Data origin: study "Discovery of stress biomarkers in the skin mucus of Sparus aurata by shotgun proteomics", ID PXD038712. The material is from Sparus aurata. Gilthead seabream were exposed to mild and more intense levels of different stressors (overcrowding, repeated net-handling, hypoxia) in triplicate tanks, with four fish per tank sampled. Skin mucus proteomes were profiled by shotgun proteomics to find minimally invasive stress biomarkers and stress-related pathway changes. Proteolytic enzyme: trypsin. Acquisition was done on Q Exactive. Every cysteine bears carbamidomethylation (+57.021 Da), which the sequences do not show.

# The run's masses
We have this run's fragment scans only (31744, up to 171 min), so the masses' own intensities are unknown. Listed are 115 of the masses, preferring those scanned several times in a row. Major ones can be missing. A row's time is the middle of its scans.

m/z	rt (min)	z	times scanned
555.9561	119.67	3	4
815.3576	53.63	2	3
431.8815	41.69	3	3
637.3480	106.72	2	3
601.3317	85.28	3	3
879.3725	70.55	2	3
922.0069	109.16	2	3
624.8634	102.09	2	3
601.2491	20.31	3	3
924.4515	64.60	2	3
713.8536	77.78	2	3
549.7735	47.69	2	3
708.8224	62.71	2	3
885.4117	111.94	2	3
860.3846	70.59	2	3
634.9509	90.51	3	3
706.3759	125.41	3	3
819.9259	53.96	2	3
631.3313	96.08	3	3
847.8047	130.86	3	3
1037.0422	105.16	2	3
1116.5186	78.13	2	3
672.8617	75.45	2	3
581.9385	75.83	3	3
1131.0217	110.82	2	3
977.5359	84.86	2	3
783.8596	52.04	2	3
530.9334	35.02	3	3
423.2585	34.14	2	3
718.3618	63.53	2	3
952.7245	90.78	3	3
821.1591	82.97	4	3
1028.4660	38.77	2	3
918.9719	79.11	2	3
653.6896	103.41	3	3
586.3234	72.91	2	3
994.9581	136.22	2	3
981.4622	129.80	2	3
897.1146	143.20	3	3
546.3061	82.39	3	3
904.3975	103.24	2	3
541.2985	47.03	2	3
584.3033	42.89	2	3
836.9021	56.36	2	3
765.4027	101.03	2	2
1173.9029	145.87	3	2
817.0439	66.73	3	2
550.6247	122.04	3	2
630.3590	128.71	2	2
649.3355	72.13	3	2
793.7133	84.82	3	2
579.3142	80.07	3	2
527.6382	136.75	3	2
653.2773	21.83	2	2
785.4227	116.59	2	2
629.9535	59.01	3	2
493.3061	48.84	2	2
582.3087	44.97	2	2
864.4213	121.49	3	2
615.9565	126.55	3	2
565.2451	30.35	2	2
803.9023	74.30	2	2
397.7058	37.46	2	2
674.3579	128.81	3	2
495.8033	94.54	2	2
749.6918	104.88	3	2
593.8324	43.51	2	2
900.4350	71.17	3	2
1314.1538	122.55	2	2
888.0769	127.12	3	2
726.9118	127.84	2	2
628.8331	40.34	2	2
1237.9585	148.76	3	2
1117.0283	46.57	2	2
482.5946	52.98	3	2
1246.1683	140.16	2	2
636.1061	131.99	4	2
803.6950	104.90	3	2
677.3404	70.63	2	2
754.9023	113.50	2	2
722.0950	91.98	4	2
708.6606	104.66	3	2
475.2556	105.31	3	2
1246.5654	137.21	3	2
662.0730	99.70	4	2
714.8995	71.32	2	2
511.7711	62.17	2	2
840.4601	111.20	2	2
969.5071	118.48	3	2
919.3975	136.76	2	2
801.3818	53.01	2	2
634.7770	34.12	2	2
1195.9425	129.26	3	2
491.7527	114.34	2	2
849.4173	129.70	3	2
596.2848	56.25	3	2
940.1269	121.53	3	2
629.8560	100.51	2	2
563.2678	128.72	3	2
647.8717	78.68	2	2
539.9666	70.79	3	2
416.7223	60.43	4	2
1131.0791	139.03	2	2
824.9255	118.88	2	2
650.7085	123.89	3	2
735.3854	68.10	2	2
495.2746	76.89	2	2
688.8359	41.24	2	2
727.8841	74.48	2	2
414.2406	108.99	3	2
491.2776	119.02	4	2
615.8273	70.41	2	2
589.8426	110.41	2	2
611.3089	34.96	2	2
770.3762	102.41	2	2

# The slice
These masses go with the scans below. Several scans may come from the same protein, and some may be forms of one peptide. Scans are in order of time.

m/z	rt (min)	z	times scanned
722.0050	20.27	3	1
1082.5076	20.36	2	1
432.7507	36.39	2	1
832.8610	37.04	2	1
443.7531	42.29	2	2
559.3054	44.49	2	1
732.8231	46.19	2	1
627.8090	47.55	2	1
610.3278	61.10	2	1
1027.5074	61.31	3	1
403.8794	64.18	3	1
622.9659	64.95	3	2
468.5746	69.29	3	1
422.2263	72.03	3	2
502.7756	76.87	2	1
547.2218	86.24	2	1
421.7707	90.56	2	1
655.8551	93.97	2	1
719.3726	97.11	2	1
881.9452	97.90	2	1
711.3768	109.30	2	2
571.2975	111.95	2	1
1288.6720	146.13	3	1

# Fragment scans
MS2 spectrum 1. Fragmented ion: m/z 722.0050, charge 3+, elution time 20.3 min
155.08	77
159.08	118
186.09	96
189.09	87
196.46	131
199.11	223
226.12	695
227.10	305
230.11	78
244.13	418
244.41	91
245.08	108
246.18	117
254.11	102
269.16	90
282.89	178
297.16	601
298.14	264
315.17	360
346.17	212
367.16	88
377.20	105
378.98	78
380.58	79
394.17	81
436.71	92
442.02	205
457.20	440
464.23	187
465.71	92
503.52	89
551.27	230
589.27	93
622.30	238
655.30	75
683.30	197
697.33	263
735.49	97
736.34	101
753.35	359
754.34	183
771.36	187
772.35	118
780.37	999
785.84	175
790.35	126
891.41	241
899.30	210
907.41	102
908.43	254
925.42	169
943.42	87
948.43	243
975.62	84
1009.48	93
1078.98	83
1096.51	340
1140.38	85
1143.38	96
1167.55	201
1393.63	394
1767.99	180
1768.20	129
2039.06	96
Likeliest peptide: AATAPSSGQPEASTQGTASSTEK
How sure: 0.99
Annotation: 159.08: int(AS) | 186.09: int(GQ) | 189.09: int(ST) | 199.11: int(PE-CO) | 226.12: b3-H2O | 227.10: int(PE) | 230.11: int(TQ) | 244.13: b3 | 297.16: b4-H2O | 298.14: int(PEA) | 315.17: b4 | 377.20: y3 | 457.20: int(PSSGQ) | 464.23: y4 | 551.27: y5 | 622.30: y6 | 697.33: y14++ | 753.35: b9-H2O | 754.34: b9-NH3 | 771.36: b9 | 780.37: y8 | 891.41: y9-NH3 | 908.43: y9 | 925.42: y19++ | 1009.48: y10 | 1096.51: y11 | 1167.55: y12 | 1393.63: y14

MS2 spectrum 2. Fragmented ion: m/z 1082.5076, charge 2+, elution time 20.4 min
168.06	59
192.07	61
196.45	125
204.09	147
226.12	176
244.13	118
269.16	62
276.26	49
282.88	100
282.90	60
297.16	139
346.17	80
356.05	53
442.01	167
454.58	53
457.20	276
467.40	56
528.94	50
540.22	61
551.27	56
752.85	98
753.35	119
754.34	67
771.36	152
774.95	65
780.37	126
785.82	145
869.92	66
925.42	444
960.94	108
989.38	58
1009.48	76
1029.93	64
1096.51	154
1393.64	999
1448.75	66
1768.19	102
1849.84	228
Same neutral mass as scan 1, at another charge and at about the same time. The peaks in common include scan 1's b3, b9, y5, y8, y10, y11, y14 and y19++.
Likeliest peptide: AATAPSSGQPEASTQGTASSTEK
How sure: 0.90
Annotation: 226.12: b3-H2O | 244.13: b3 | 297.16: b4-H2O | 457.20: int(PSSGQ) | 551.27: y5 | 753.35: b9-H2O | 754.34: b9-NH3 | 771.36: b9 | 780.37: y8 | 925.42: y19++ | 960.94: y20++ | 1009.48: y10 | 1096.51: y11 | 1393.64: y14 | 1849.84: y19

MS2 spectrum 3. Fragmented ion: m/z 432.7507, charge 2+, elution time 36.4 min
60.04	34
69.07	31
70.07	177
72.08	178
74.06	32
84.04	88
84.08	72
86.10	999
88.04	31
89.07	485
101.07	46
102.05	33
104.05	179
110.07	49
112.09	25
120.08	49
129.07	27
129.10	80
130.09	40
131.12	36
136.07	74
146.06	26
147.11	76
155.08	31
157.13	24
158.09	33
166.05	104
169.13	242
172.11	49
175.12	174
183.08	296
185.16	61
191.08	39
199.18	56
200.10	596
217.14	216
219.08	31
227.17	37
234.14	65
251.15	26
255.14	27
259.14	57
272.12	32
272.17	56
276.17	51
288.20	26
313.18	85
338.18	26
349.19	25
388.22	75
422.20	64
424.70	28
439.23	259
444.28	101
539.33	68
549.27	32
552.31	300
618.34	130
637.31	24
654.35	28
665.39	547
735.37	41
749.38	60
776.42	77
Likeliest peptide: AQLIYTR
How sure: 0.80
Annotation: 74.06: imm. T | 84.04: imm. Q-NH3 | 86.10: imm. L/I | 101.07: imm. Q | 112.09: imm. R-NH3 | 136.07: imm. Y | 158.09: y1-NH3 | 172.11: a2 | 175.12: y1 | 183.08: b2-NH3 | 199.18: int(LI-CO) | 200.10: b2 | 227.17: int(LI) | 259.14: y2-NH3 | 276.17: y2 | 313.18: b3 | 388.22: y6-H2O++ | 422.20: y3-NH3 | 439.23: y3 | 552.31: y4 | 665.39: y5 | 776.42: y6-NH3

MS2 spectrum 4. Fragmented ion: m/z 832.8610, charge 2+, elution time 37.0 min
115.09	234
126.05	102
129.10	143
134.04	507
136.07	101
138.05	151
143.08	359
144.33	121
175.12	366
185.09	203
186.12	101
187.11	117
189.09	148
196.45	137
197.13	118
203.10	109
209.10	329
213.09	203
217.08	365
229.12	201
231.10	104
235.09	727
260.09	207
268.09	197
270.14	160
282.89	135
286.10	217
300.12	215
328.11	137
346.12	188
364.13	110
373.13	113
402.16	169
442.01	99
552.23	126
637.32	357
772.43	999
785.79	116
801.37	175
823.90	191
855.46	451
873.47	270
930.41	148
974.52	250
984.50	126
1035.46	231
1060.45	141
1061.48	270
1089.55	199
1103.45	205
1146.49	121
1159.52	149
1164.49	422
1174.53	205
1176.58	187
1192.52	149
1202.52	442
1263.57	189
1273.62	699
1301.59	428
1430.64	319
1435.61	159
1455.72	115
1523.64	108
Likeliest peptide: AASGDVESDRDVVETD
How sure: 0.99
Annotation: 115.09: a2 | 134.04: y1 | 143.08: b2 | 217.08: y2-H2O | 235.09: y2 | 260.09: int(SGD) | 346.12: y3-H2O | 364.13: y3 | 402.16: b5 | 552.23: b11++ | 930.41: y8-H2O | 1035.46: y9 | 1103.45: b11 | 1146.49: y10-H2O | 1164.49: y10 | 1174.53: a12 | 1202.52: b12 | 1263.57: y11 | 1301.59: b13 | 1430.64: b14 | 1435.61: y13

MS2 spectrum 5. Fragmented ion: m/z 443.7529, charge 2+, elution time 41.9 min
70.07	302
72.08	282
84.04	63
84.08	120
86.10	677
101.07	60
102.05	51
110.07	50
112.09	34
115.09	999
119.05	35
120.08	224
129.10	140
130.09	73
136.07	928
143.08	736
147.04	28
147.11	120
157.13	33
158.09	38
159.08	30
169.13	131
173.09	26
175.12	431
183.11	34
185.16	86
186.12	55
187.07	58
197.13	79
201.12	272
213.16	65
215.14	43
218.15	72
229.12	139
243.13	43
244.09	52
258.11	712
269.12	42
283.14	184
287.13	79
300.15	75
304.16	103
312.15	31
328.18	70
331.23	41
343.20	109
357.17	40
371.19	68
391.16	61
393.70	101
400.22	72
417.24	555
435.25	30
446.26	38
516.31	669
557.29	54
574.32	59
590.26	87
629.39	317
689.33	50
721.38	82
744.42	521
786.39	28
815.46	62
Likeliest peptide: AADLVIER
How sure: 0.99
Annotation: 72.08: imm. V | 84.04: imm. E-H2O | 86.10: imm. L/I | 102.05: imm. E | 112.09: imm. R-NH3 | 115.09: a2 | 143.08: b2 | 158.09: y1-NH3 | 159.08: int(AD-CO) | 175.12: y1 | 185.16: int(LV-CO) | 187.07: int(AD) | 201.12: int(DL-CO) | 213.16: int(LV) | 215.14: int(IE-CO) | 229.12: int(DL) | 243.13: int(IE) | 258.11: b3 | 287.13: y2-NH3 | 300.15: int(ADL) | 304.16: y2 | 328.18: int(DLV) | 343.20: a4 | 371.19: b4 | 400.22: y3-NH3 | 417.24: y3 | 516.31: y4 | 629.39: y5 | 744.42: y6 | 815.46: y7

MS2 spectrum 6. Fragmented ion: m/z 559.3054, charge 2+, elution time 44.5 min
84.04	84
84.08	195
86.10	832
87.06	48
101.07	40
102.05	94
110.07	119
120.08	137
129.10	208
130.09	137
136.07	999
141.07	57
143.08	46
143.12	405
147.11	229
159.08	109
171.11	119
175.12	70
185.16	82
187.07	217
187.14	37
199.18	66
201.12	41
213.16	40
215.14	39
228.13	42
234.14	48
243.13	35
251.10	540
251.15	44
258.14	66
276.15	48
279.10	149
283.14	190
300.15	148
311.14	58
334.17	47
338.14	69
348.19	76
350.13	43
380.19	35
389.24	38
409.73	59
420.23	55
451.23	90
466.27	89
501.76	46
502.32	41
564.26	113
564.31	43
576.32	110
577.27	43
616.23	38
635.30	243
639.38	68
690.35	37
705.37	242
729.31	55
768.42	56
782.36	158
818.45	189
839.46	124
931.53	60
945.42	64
Likeliest peptide: GELLECIRK
How sure: 0.99
Annotation: 84.04: imm. E-H2O | 84.08: imm. K-NH3 | 86.10: imm. L/I | 102.05: imm. E | 129.10: y1-H2O | 130.09: y1-NH3 | 147.11: y1 | 159.08: a2 | 187.07: b2 | 300.15: b3 | 409.73: y6++ | 466.27: y7++ | 576.32: y4 | 705.37: y5 | 818.45: y6 | 931.53: y7

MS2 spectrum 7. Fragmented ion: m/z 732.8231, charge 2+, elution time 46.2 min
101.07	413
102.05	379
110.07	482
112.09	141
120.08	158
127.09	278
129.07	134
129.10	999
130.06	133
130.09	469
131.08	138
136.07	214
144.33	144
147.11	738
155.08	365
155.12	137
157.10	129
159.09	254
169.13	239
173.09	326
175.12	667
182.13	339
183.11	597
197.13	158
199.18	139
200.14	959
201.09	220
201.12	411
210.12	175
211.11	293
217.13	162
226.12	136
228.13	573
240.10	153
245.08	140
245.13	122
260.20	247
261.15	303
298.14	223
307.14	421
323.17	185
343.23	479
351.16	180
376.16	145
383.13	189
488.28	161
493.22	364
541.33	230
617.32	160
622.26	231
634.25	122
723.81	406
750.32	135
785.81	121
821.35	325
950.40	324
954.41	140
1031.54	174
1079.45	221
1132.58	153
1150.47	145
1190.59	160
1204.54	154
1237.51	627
Likeliest peptide: QVSAEEAQEWCK
How sure: 0.99
Annotation: 101.07: a1 | 102.05: imm. E | 129.10: y1-H2O | 130.09: y1-NH3 | 147.11: y1 | 159.09: imm. W | 173.09: int(AE-CO) | 200.14: a2 | 201.09: int(AE) | 210.12: b2-H2O | 211.11: b2-NH3 | 228.13: b2 | 298.14: b3-NH3 | 307.14: y2 | 493.22: y3 | 622.26: y4 | 723.81: prec-H2O++ | 750.32: y5 | 821.35: y6 | 950.40: y7 | 954.41: b9-H2O | 1079.45: y8 | 1150.47: y9 | 1237.51: y10

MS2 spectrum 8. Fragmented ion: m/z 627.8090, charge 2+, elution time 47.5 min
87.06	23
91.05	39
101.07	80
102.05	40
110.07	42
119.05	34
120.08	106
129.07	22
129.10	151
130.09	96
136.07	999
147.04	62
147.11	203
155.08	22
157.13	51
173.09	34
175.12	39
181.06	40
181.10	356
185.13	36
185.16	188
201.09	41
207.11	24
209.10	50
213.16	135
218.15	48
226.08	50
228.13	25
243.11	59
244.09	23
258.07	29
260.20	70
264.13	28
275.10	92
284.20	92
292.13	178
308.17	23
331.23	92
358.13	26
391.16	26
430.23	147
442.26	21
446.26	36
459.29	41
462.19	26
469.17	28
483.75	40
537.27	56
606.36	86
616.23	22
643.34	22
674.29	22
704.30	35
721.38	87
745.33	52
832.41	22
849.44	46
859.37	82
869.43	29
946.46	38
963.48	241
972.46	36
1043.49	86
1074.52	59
Likeliest peptide: YQNQDFQALK
How sure: 0.99
Annotation: 87.06: imm. N | 101.07: imm. Q | 120.08: imm. F | 129.10: y1-H2O | 130.09: y1-NH3 | 136.07: imm. Y | 147.11: y1 | 157.13: int(AL-CO) | 185.13: int(AL) | 243.11: int(QN) | 244.09: int(QD) | 260.20: y2 | 264.13: a2 | 275.10: b2-NH3 | 292.13: b2 | 331.23: y3 | 358.13: int(NQD) | 391.16: int(QDF) | 442.26: y4-NH3 | 459.29: y4 | 462.19: int(DFQA) | 537.27: y9-H2O++ | 606.36: y5 | 721.38: y6 | 832.41: y7-NH3 | 849.44: y7 | 946.46: y8-NH3 | 963.48: y8 | 1074.52: y9-NH3

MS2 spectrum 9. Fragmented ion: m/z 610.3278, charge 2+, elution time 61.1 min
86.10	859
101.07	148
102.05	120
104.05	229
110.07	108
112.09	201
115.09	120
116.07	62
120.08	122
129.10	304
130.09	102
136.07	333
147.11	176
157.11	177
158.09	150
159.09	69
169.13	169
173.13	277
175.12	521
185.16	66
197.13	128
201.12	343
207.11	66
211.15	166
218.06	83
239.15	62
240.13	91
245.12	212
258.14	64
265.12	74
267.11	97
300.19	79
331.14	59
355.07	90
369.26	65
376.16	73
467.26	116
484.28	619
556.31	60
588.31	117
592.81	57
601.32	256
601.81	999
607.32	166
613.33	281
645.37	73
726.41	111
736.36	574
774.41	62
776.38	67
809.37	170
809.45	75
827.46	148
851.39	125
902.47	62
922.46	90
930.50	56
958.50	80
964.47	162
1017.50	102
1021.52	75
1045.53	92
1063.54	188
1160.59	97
Likeliest peptide: RVLDELTMSR
How sure: 0.99
Annotation: 86.10: imm. L/I | 102.05: imm. E | 104.05: imm. M | 112.09: imm. R-NH3 | 157.11: y1-H2O | 158.09: y1-NH3 | 175.12: y1 | 239.15: b2-NH3 | 245.12: y2-NH3 | 369.26: b3 | 376.16: y3-NH3 | 467.26: b4-NH3 | 484.28: b4 | 601.32: prec-H2O++ | 601.81: prec-NH3++ | 607.32: y5 | 613.33: b5 | 726.41: b6 | 736.36: y6 | 809.45: b7-H2O | 827.46: b7 | 851.39: y7 | 930.50: a8 | 958.50: b8 | 964.47: y8 | 1045.53: b9 | 1063.54: y9
Further peaks fit a co-eluting peptide: TVVIGFEGSANK, 2+, precursor 611.33. Ions: 147.11: y1 | 201.12: b2 | 300.19: b3 | 809.37: y8 | 922.46: y9 | 1021.52: y10

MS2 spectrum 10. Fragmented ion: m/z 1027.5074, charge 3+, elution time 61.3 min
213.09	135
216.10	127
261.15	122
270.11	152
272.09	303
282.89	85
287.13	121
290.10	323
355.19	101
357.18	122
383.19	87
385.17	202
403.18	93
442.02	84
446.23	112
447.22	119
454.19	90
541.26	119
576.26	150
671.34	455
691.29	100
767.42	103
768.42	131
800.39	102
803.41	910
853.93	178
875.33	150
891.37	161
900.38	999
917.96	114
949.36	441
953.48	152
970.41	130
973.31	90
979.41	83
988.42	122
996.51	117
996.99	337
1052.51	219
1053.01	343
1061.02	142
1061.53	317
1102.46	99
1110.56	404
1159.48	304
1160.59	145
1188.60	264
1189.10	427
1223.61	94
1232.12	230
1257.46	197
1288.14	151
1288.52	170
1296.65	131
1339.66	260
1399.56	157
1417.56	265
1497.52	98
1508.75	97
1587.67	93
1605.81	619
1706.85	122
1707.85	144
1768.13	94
Likeliest peptide: SDSISQSGVVQSAQTPPMQRPVEPQGGQGK
How sure: 0.98
Annotation: 216.10: int(SQ) | 272.09: b3-H2O | 287.13: int(QSA) | 290.10: b3 | 385.17: b4-H2O | 403.18: b4 | 446.23: y5 | 671.34: y7 | 800.39: y8 | 803.41: y15++ | 853.93: y16++ | 917.96: y17++ | 953.48: y18++ | 996.51: y10 | 996.99: y19++ | 1052.51: y20-NH3++ | 1053.01: y20-NH3++ M+1 | 1061.02: y20++ | 1061.53: y20++ M+1 | 1110.56: y21++ | 1188.60: y23++ | 1189.10: y23++ M+1 | 1223.61: y24-NH3++ | 1232.12: y24++ | 1339.66: y26++ | 1508.75: y14 | 1605.81: y15 | 1706.85: y16 | 1707.85: y16 M+1

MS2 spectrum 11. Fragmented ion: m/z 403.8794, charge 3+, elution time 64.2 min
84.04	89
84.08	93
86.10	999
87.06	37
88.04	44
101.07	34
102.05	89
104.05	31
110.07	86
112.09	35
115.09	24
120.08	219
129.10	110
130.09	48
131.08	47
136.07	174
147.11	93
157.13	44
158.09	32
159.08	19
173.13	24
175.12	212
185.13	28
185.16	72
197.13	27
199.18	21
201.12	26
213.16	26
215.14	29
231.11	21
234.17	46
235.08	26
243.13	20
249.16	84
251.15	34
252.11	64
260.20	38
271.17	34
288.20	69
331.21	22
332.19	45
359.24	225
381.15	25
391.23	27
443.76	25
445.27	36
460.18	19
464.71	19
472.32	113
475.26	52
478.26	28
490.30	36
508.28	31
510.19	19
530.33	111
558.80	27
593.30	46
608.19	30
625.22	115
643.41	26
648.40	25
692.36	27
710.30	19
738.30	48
Likeliest peptide: NHEEDLLALR
How sure: 0.99
Annotation: 84.04: imm. E-H2O | 86.10: imm. L/I | 87.06: a1 | 88.04: imm. D | 102.05: imm. E | 110.07: imm. H | 112.09: imm. R-NH3 | 157.13: int(LA-CO) | 158.09: y1-NH3 | 175.12: y1 | 185.13: int(LA) | 235.08: b2-NH3 | 252.11: b2 | 271.17: y2-NH3 | 288.20: y2 | 359.24: y3 | 381.15: b3 | 472.32: y4 | 510.19: b4 | 608.19: b5-NH3 | 625.22: b5 | 710.30: a6 | 738.30: b6

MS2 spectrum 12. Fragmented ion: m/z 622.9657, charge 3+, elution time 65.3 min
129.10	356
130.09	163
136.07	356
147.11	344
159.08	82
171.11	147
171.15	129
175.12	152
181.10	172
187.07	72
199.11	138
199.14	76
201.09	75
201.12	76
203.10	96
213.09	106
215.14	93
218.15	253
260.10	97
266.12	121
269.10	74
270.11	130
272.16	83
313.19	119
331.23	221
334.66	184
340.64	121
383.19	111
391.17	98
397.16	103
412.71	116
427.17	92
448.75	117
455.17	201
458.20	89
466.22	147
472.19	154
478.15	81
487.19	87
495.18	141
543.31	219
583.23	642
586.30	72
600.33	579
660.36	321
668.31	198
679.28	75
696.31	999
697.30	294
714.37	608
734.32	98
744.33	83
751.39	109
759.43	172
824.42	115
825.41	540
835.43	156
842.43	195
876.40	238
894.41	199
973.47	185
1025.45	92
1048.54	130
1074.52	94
Likeliest peptide: GEMHQIPTMQNGPDLAK
How sure: 0.99
Annotation: 129.10: y1-H2O | 130.09: y1-NH3 | 147.11: y1 | 159.08: a2 | 171.11: int(PT-CO) | 181.10: int(PT-H2O) | 187.07: b2 | 199.11: int(PT) | 201.12: y2-NH3 | 213.09: int(PD) | 218.15: y2 | 260.10: int(MQ) | 266.12: int(HQ) | 269.10: int(MH) | 270.11: int(GPD) | 272.16: y5++ | 331.23: y3 | 383.19: int(GPDL) | 397.16: int(MHQ) | 412.71: y8-H2O++ | 427.17: a4 | 455.17: b4 | 458.20: int(PTMQ) | 543.31: y5 | 583.23: b5 | 600.33: y6 | 668.31: a6 | 679.28: b6-NH3 | 696.31: b6 | 714.37: y7 | 824.42: y8-H2O | 825.41: y8-NH3 | 842.43: y8 | 876.40: b8-H2O | 894.41: b8 | 973.47: y9 | 1025.45: b9 | 1074.52: y10

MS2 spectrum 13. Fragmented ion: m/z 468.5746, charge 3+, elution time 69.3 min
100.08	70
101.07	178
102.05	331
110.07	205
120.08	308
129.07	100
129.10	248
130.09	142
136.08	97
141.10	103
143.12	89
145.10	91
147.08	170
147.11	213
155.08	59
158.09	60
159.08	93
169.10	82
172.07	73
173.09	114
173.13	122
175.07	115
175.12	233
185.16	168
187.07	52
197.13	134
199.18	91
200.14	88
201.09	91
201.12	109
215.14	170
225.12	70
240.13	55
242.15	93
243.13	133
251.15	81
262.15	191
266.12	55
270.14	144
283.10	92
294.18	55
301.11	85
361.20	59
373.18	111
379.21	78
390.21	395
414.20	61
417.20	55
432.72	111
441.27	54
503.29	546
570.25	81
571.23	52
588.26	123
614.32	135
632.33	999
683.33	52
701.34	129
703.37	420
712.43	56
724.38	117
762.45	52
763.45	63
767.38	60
Likeliest peptide: SSLEGNLAEIQSR
How sure: 0.99
Annotation: 101.07: imm. Q | 102.05: imm. E | 147.08: a2 | 158.09: y1-NH3 | 159.08: int(EG-CO) | 172.07: int(GN) | 173.09: int(AE-CO) | 173.13: int(SL-CO) | 175.07: b2 | 175.12: y1 | 187.07: int(EG) | 201.09: int(AE) | 201.12: int(SL) | 215.14: int(LE-CO) | 225.12: int(LE-H2O) | 242.15: int(IQ) | 243.13: int(LE) | 262.15: y2 | 270.14: b3-H2O | 283.10: int(EGN-H2O) | 301.11: int(EGN) | 373.18: y3-NH3 | 390.21: y3 | 414.20: int(LEGN) | 417.20: b4 | 503.29: y4 | 570.25: b6-H2O | 571.23: b6-NH3 | 588.26: b6 | 614.32: y5-H2O | 632.33: y5 | 683.33: b7-H2O | 701.34: b7 | 703.37: y6

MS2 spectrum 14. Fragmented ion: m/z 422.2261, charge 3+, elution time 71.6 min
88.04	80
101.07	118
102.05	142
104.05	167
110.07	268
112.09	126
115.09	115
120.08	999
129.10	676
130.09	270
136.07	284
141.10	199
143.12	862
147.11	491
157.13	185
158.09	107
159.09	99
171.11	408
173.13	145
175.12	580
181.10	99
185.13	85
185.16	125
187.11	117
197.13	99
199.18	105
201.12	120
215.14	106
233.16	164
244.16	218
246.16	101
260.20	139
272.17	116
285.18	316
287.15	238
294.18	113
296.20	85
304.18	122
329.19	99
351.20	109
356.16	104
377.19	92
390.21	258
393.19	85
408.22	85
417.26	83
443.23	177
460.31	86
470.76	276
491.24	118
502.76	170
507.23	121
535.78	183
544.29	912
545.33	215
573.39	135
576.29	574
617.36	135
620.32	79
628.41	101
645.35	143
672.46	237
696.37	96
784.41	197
Likeliest peptide: LFRPMLNM[Oxidation]AR
How sure: 0.99
Annotation: 104.05: imm. M | 112.09: imm. R-NH3 | 120.08: imm. F | 158.09: y1-NH3 | 175.12: y1 | 233.16: a2 | 246.16: y2 | 329.19: y3-CH4SO | 393.19: y3 | 417.26: b3 | 443.23: y4-CH4SO | 470.76: y8-CH4SO++ | 502.76: y8++ | 507.23: y4 | 544.29: y9-CH4SO++ | 576.29: y9++ | 617.36: a5 | 620.32: y5 | 645.35: b5 | 784.41: y7-CH4SO

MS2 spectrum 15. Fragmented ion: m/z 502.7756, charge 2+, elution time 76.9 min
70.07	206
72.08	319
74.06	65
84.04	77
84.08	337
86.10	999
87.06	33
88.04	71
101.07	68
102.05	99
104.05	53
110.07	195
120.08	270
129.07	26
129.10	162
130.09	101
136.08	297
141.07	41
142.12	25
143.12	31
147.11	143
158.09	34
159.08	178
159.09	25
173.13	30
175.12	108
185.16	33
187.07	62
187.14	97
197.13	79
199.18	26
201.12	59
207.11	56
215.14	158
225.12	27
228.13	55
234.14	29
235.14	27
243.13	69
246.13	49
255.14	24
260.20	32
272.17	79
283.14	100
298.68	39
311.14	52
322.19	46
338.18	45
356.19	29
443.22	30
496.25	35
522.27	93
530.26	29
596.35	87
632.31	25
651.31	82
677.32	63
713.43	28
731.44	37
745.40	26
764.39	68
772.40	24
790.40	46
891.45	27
Likeliest peptide: ITLFEEPR
How sure: 0.99
Annotation: 70.07: imm. P | 74.06: imm. T | 84.04: imm. E-H2O | 86.10: imm. L/I | 102.05: imm. E | 120.08: imm. F | 158.09: y1-NH3 | 175.12: y1 | 187.14: a2 | 197.13: b2-H2O | 215.14: b2 | 255.14: y2-NH3 | 272.17: y2 | 530.26: y4 | 677.32: y5 | 772.40: y6-H2O | 790.40: y6 | 891.45: y7

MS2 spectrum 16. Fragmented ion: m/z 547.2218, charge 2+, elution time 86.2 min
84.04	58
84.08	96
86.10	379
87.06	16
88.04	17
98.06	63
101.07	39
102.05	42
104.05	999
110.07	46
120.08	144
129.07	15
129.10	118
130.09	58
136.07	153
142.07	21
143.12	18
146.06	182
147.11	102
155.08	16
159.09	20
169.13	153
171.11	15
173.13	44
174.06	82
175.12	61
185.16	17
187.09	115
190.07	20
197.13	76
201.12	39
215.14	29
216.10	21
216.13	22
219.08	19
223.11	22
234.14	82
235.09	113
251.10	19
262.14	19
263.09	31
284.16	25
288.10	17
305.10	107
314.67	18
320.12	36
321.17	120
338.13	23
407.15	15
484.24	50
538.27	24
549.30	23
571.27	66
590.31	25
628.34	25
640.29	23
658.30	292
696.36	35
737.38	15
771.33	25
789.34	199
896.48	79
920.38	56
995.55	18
Likeliest peptide: [Acetyl]-MMMSSYSSK
How sure: 0.99
Annotation: 84.08: imm. K-NH3 | 104.05: imm. M | 129.10: y1-H2O | 130.09: y1-NH3 | 136.07: imm. Y | 146.06: a1 | 147.11: y1 | 174.06: b1 | 216.13: y2-H2O | 219.08: int(MS) | 223.11: int(SY-CO) | 234.14: y2 | 235.09: int(MM-CO) | 251.10: int(SY) | 263.09: int(MM) | 305.10: b2 | 320.12: int(SSY-H2O) | 321.17: y3 | 338.13: int(SSY) | 484.24: y4 | 571.27: y5 | 640.29: y6-H2O | 658.30: y6 | 771.33: y7-H2O | 789.34: y7 | 920.38: y8

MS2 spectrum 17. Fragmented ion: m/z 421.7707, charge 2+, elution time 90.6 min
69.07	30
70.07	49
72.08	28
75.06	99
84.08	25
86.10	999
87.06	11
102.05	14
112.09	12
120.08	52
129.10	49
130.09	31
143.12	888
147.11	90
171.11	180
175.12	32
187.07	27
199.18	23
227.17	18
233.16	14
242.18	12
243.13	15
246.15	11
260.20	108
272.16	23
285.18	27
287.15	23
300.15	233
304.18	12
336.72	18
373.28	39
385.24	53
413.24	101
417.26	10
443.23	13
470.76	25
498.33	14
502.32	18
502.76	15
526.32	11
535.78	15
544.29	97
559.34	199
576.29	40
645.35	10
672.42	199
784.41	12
Likeliest peptide: GIIGEIIK
How sure: 0.99
Annotation: 84.08: imm. K-NH3 | 86.10: imm. L/I | 102.05: imm. E | 129.10: y1-H2O | 130.09: y1-NH3 | 143.12: a2 | 147.11: y1 | 171.11: b2 | 187.07: int(GE) | 199.18: int(II-CO) | 227.17: int(II) | 242.18: y2-H2O | 243.13: int(EI) | 260.20: y2 | 300.15: int(IGE) | 336.72: y6++ | 373.28: y3 | 413.24: int(IIGE) | 502.32: y4 | 559.34: y5 | 672.42: y6

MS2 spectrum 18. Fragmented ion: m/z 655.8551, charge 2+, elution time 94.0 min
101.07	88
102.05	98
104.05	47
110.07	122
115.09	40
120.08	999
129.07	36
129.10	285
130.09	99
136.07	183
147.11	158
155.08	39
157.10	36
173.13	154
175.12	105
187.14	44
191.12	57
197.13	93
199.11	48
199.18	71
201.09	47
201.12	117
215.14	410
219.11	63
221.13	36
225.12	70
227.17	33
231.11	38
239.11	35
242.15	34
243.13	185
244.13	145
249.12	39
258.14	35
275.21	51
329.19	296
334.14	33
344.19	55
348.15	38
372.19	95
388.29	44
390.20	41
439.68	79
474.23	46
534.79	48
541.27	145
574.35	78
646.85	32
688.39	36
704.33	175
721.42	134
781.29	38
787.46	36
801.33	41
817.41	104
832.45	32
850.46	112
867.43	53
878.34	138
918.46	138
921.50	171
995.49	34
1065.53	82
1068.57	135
Likeliest peptide: ELFAEFGELKK
How sure: 0.99
Annotation: 102.05: a1 | 120.08: imm. F | 129.10: y1-H2O | 130.09: y1-NH3 | 147.11: y1 | 191.12: int(FA-CO) | 201.09: int(AE) | 215.14: a2 | 219.11: int(FA) | 225.12: b2-H2O | 243.13: b2 | 275.21: y2 | 334.14: int(EFG) | 348.15: int(FAE) | 372.19: b3-H2O | 388.29: y3 | 390.20: b3 | 534.79: y9++ | 574.35: y5 | 646.85: prec-H2O++ | 721.42: y6 | 832.45: y7-H2O | 850.46: y7 | 921.50: y8 | 1068.57: y9

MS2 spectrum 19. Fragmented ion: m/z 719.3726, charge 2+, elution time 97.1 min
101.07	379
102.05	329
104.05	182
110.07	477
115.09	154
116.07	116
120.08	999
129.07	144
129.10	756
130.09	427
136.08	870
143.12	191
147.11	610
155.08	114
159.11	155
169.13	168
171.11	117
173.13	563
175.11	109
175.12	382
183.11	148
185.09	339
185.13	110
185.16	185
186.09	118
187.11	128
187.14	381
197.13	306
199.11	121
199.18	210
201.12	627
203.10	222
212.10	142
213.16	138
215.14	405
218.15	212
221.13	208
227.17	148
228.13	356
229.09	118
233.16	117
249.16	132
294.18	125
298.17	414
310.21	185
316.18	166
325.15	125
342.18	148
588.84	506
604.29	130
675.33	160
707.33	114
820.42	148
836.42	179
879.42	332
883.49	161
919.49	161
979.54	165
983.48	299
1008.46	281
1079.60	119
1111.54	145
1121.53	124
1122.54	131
Likeliest peptide: INGGIYLM[Oxidation]IDNAK
How sure: 0.95
Annotation: 104.05: imm. M | 129.10: y1-H2O | 130.09: y1-NH3 | 136.08: imm. Y | 147.11: y1 | 201.12: y2-NH3 | 218.15: y2 | 228.13: b2 | 229.09: int(NGG) | 325.15: b4-NH3 | 342.18: b4 | 707.33: y6 | 820.42: y7 | 919.49: y8-CH4SO | 983.48: y8
Further peaks fit a co-eluting peptide: TTLLEGFAGAEEAK, 2+, precursor 718.87. Ions: 203.10: b2 | 316.18: b3 | 604.29: y6 | 675.33: y7 | 879.42: y9 | 1008.46: y10

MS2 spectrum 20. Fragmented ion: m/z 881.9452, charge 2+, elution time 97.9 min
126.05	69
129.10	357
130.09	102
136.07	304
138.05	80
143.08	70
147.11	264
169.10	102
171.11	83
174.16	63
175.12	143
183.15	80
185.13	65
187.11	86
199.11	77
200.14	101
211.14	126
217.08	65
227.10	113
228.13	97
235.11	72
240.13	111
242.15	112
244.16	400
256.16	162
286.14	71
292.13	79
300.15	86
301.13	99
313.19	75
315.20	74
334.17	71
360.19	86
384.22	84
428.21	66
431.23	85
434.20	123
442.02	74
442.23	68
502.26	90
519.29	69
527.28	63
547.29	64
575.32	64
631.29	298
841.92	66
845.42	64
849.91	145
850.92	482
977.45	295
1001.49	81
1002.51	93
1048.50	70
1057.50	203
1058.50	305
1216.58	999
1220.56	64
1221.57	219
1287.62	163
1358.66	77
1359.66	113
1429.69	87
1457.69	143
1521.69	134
Likeliest peptide: YGIAAAPAAPQMFGNAGR
How sure: 0.90
Annotation: 136.07: imm. Y | 175.12: y1 | 240.13: int(AAP) | 242.15: int(GIA) | 313.19: int(GIAA) | 334.17: b3 | 519.29: a6 | 547.29: b6 | 977.45: y9 | 1048.50: y10 | 1216.58: y12 | 1287.62: y13 | 1358.66: y14 | 1359.66: y14 M+1 | 1429.69: y15
Further peaks fit a co-eluting peptide: AALADVYPDLTPEEEK, 2+, precursor 880.93. Ions: 143.08: b2 | 147.11: y1 | 256.16: b3 | 442.23: b5 | 631.29: y5 | 845.42: y7 | 1057.50: y9 | 1220.56: y10

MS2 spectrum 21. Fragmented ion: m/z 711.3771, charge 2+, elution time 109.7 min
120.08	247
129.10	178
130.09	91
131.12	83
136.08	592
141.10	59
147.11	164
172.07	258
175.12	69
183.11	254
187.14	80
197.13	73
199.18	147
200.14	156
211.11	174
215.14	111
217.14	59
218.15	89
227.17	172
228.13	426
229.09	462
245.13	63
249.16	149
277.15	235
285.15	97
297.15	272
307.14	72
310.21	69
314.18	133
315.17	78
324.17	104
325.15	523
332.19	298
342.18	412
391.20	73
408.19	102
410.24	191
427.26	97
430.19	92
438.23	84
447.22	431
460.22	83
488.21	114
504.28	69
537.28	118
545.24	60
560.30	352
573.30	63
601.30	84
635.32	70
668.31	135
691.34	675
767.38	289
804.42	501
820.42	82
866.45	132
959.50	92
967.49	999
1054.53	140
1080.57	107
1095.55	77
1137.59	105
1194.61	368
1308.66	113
Relative to scan 19, this peptide measures about 15.99 Da lighter. Shared peaks include that scan's b2, b4, y1 and y2. Moved by the same mass: scan 19's y6 to 691.34, y7 to 804.42, y8 to 967.49.
Likeliest peptide: INGGIYLMIDNAK
How sure: 0.99
Annotation: 129.10: y1-H2O | 130.09: y1-NH3 | 136.08: imm. Y | 147.11: y1 | 172.07: int(NG) | 200.14: a2 | 211.11: b2-NH3 | 217.14: int(LM-CO) | 218.15: y2 | 228.13: b2 | 229.09: int(NGG) | 245.13: int(LM) | 249.16: int(IY-CO) | 277.15: int(IY) | 285.15: b3 | 314.18: y3-H2O | 315.17: y3-NH3 | 324.17: b4-H2O | 325.15: b4-NH3 | 332.19: y3 | 342.18: b4 | 391.20: int(GGIY) | 408.19: int(YLM) | 430.19: y4-NH3 | 438.23: b5-NH3 | 447.22: y4 | 560.30: y5 | 601.30: b6-NH3 | 691.34: y6 | 804.42: y7 | 967.49: y8 | 1080.57: y9 | 1137.59: y10 | 1194.61: y11 | 1308.66: y12

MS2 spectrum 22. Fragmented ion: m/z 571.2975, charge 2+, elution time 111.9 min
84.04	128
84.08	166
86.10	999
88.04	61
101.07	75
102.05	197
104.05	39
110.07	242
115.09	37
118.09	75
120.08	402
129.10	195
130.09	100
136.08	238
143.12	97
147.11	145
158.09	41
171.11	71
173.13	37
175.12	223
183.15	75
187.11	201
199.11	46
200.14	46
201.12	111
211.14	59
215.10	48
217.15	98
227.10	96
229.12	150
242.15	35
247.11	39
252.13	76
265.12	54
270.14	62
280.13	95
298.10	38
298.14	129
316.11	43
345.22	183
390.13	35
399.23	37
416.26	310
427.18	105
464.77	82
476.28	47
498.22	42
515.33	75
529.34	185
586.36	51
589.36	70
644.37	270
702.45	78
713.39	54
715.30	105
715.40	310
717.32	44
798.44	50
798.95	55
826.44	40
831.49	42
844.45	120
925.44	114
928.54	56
Likeliest peptide: [Gln->pyro-Glu]-QSVEADIAGLR
How sure: 0.99
Annotation: 84.04: a1 | 86.10: imm. L/I | 88.04: imm. D | 101.07: imm. Q | 102.05: imm. E | 143.12: int(GL-CO) | 158.09: y1-NH3 | 171.11: int(GL) | 175.12: y1 | 187.11: int(SV) | 201.12: int(VE-CO) | 229.12: int(VE) | 242.15: int(IAG) | 270.14: a3 | 280.13: b3-H2O | 298.10: int(EAD-H2O) | 298.14: b3 | 316.11: int(EAD) | 345.22: y3 | 399.23: y4-NH3 | 416.26: y4 | 427.18: b4 | 498.22: b5 | 529.34: y5 | 644.37: y6 | 715.40: y7 | 826.44: y8-H2O | 844.45: y8

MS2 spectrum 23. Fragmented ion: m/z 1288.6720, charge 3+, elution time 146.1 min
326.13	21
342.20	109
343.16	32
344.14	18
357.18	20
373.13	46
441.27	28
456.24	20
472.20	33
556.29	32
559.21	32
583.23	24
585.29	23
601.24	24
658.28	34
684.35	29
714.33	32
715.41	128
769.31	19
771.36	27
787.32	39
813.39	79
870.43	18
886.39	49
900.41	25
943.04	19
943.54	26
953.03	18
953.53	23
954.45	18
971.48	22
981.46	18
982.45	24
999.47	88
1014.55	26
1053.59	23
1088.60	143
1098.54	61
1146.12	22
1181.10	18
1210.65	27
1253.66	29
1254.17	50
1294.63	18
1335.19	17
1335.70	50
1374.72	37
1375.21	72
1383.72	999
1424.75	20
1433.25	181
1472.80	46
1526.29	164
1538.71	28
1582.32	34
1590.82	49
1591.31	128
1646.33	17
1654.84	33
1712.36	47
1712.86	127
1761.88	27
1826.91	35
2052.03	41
Likeliest peptide: LVEVDQEWVPYSQDASLYLRPTFIGIEPSLGVSR
How sure: 0.90
Annotation: 326.13: int(EVD-H2O) | 342.20: b3 | 343.16: int(VDQ) | 344.14: int(EVD) | 373.13: int(DQE) | 441.27: b4 | 472.20: int(EVDQ) | 556.29: b5 | 559.21: int(DQEW) | 684.35: b6 | 715.41: y7 | 813.39: b7 | 953.03: y17++ | 953.53: y17++ M+1 | 971.48: a8 | 981.46: b8-H2O | 982.45: b8-NH3 | 999.47: b8 | 1014.55: y10 | 1088.60: y20++ | 1098.54: b9 | 1146.12: y21++ | 1253.66: y23++ | 1254.17: y23++ M+1 | 1335.19: y24++ | 1335.70: y24++ M+1 | 1374.72: y25-H2O++ | 1375.21: y25-NH3++ | 1383.72: y25++ | 1433.25: y26++ | 1472.80: y14 | 1526.29: y27++ | 1590.82: y28++ | 1591.31: y28++ M+1 | 1646.33: y29-NH3++ | 1654.84: y29++ | 1712.36: y30++ | 1712.86: y30++ M+1 | 1761.88: y31++

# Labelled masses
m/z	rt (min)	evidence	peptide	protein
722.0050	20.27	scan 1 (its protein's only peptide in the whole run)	AATAPSSGQPEASTQGTASSTEK	pbxip1b (rests on one peptide)
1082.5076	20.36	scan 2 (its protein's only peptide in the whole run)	AATAPSSGQPEASTQGTASSTEK	pbxip1b (rests on one peptide)
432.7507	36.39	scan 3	AQLIYTR (uncertain)	-
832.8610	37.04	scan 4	AASGDVESDRDVVETD	safb
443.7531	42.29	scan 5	AADLVIER	BCAT2
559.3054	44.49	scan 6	GELLECIRK	BCAT2
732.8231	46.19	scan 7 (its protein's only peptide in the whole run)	QVSAEEAQEWCK	RAB9A (rests on one peptide)
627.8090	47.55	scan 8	YQNQDFQALK	Calpain 1, (mu/I) large subunit b (A0A671TIP9)
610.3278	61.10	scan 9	RVLDELTMSR	Keratin, type I cytoskeletal 13-like (A0A671WEC4) (or a close relative)
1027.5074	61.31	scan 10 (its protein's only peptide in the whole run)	SDSISQSGVVQSAQTPPMQRPVEPQGGQGK	MINK1 (rests on one peptide)
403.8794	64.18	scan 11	NHEEDLLALR	a variant or close relative of Keratin, type I cytoskeletal 13-like (A0A671WEC4)
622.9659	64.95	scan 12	GEMHQIPTMQNGPDLAK	BCAT2
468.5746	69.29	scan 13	SSLEGNLAEIQSR	a variant or close relative of Keratin, type I cytoskeletal 13-like (A0A671WEC4)
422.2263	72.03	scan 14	LFRPMLNM[Oxidation]AR	BCAT2
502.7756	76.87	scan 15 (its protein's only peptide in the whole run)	ITLFEEPR	EXOSC10 (rests on one peptide)
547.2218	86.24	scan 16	[Acetyl]-MMMSSYSSK	Keratin, type I cytoskeletal 13-like (A0A671WEC4) (or a close relative)
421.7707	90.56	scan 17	GIIGEIIK	Nucleoside diphosphate kinase (A0A671VSM6)
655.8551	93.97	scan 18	ELFAEFGELKK	RRM domain-containing protein (A0A671TNQ9)
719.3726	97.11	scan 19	INGGIYLM[Oxidation]IDNAK	Keratin, type I cytoskeletal 13-like (A0A671WEC4) (or a close relative)
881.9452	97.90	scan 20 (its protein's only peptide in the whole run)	YGIAAAPAAPQMFGNAGR	SCP2 (rests on one peptide)
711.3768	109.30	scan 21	INGGIYLMIDNAK	Keratin, type I cytoskeletal 13-like (A0A671WEC4) (or a close relative)
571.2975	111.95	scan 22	[Gln->pyro-Glu]-QSVEADIAGLR	Keratin, type I cytoskeletal 13-like (A0A671WEC4) (or a close relative)
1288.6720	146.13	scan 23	LVEVDQEWVPYSQDASLYLRPTFIGIEPSLGVSR	BCAT2

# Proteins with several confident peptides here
- Scans 5, 6, 12, 14 and 23: 5 peptides of Branched-chain-amino-acid aminotransferase (BCAT2, A0A671XCP9). These scans cover residues 31-38, 114-123, 139-181 and 351-367 of its 390 residues.
- Scans 9, 11, 13, 16, 19, 21 and 22: 6 peptides of Keratin, type I cytoskeletal 13-like (LOC115575999, A0A671WEC4) or of its close relatives.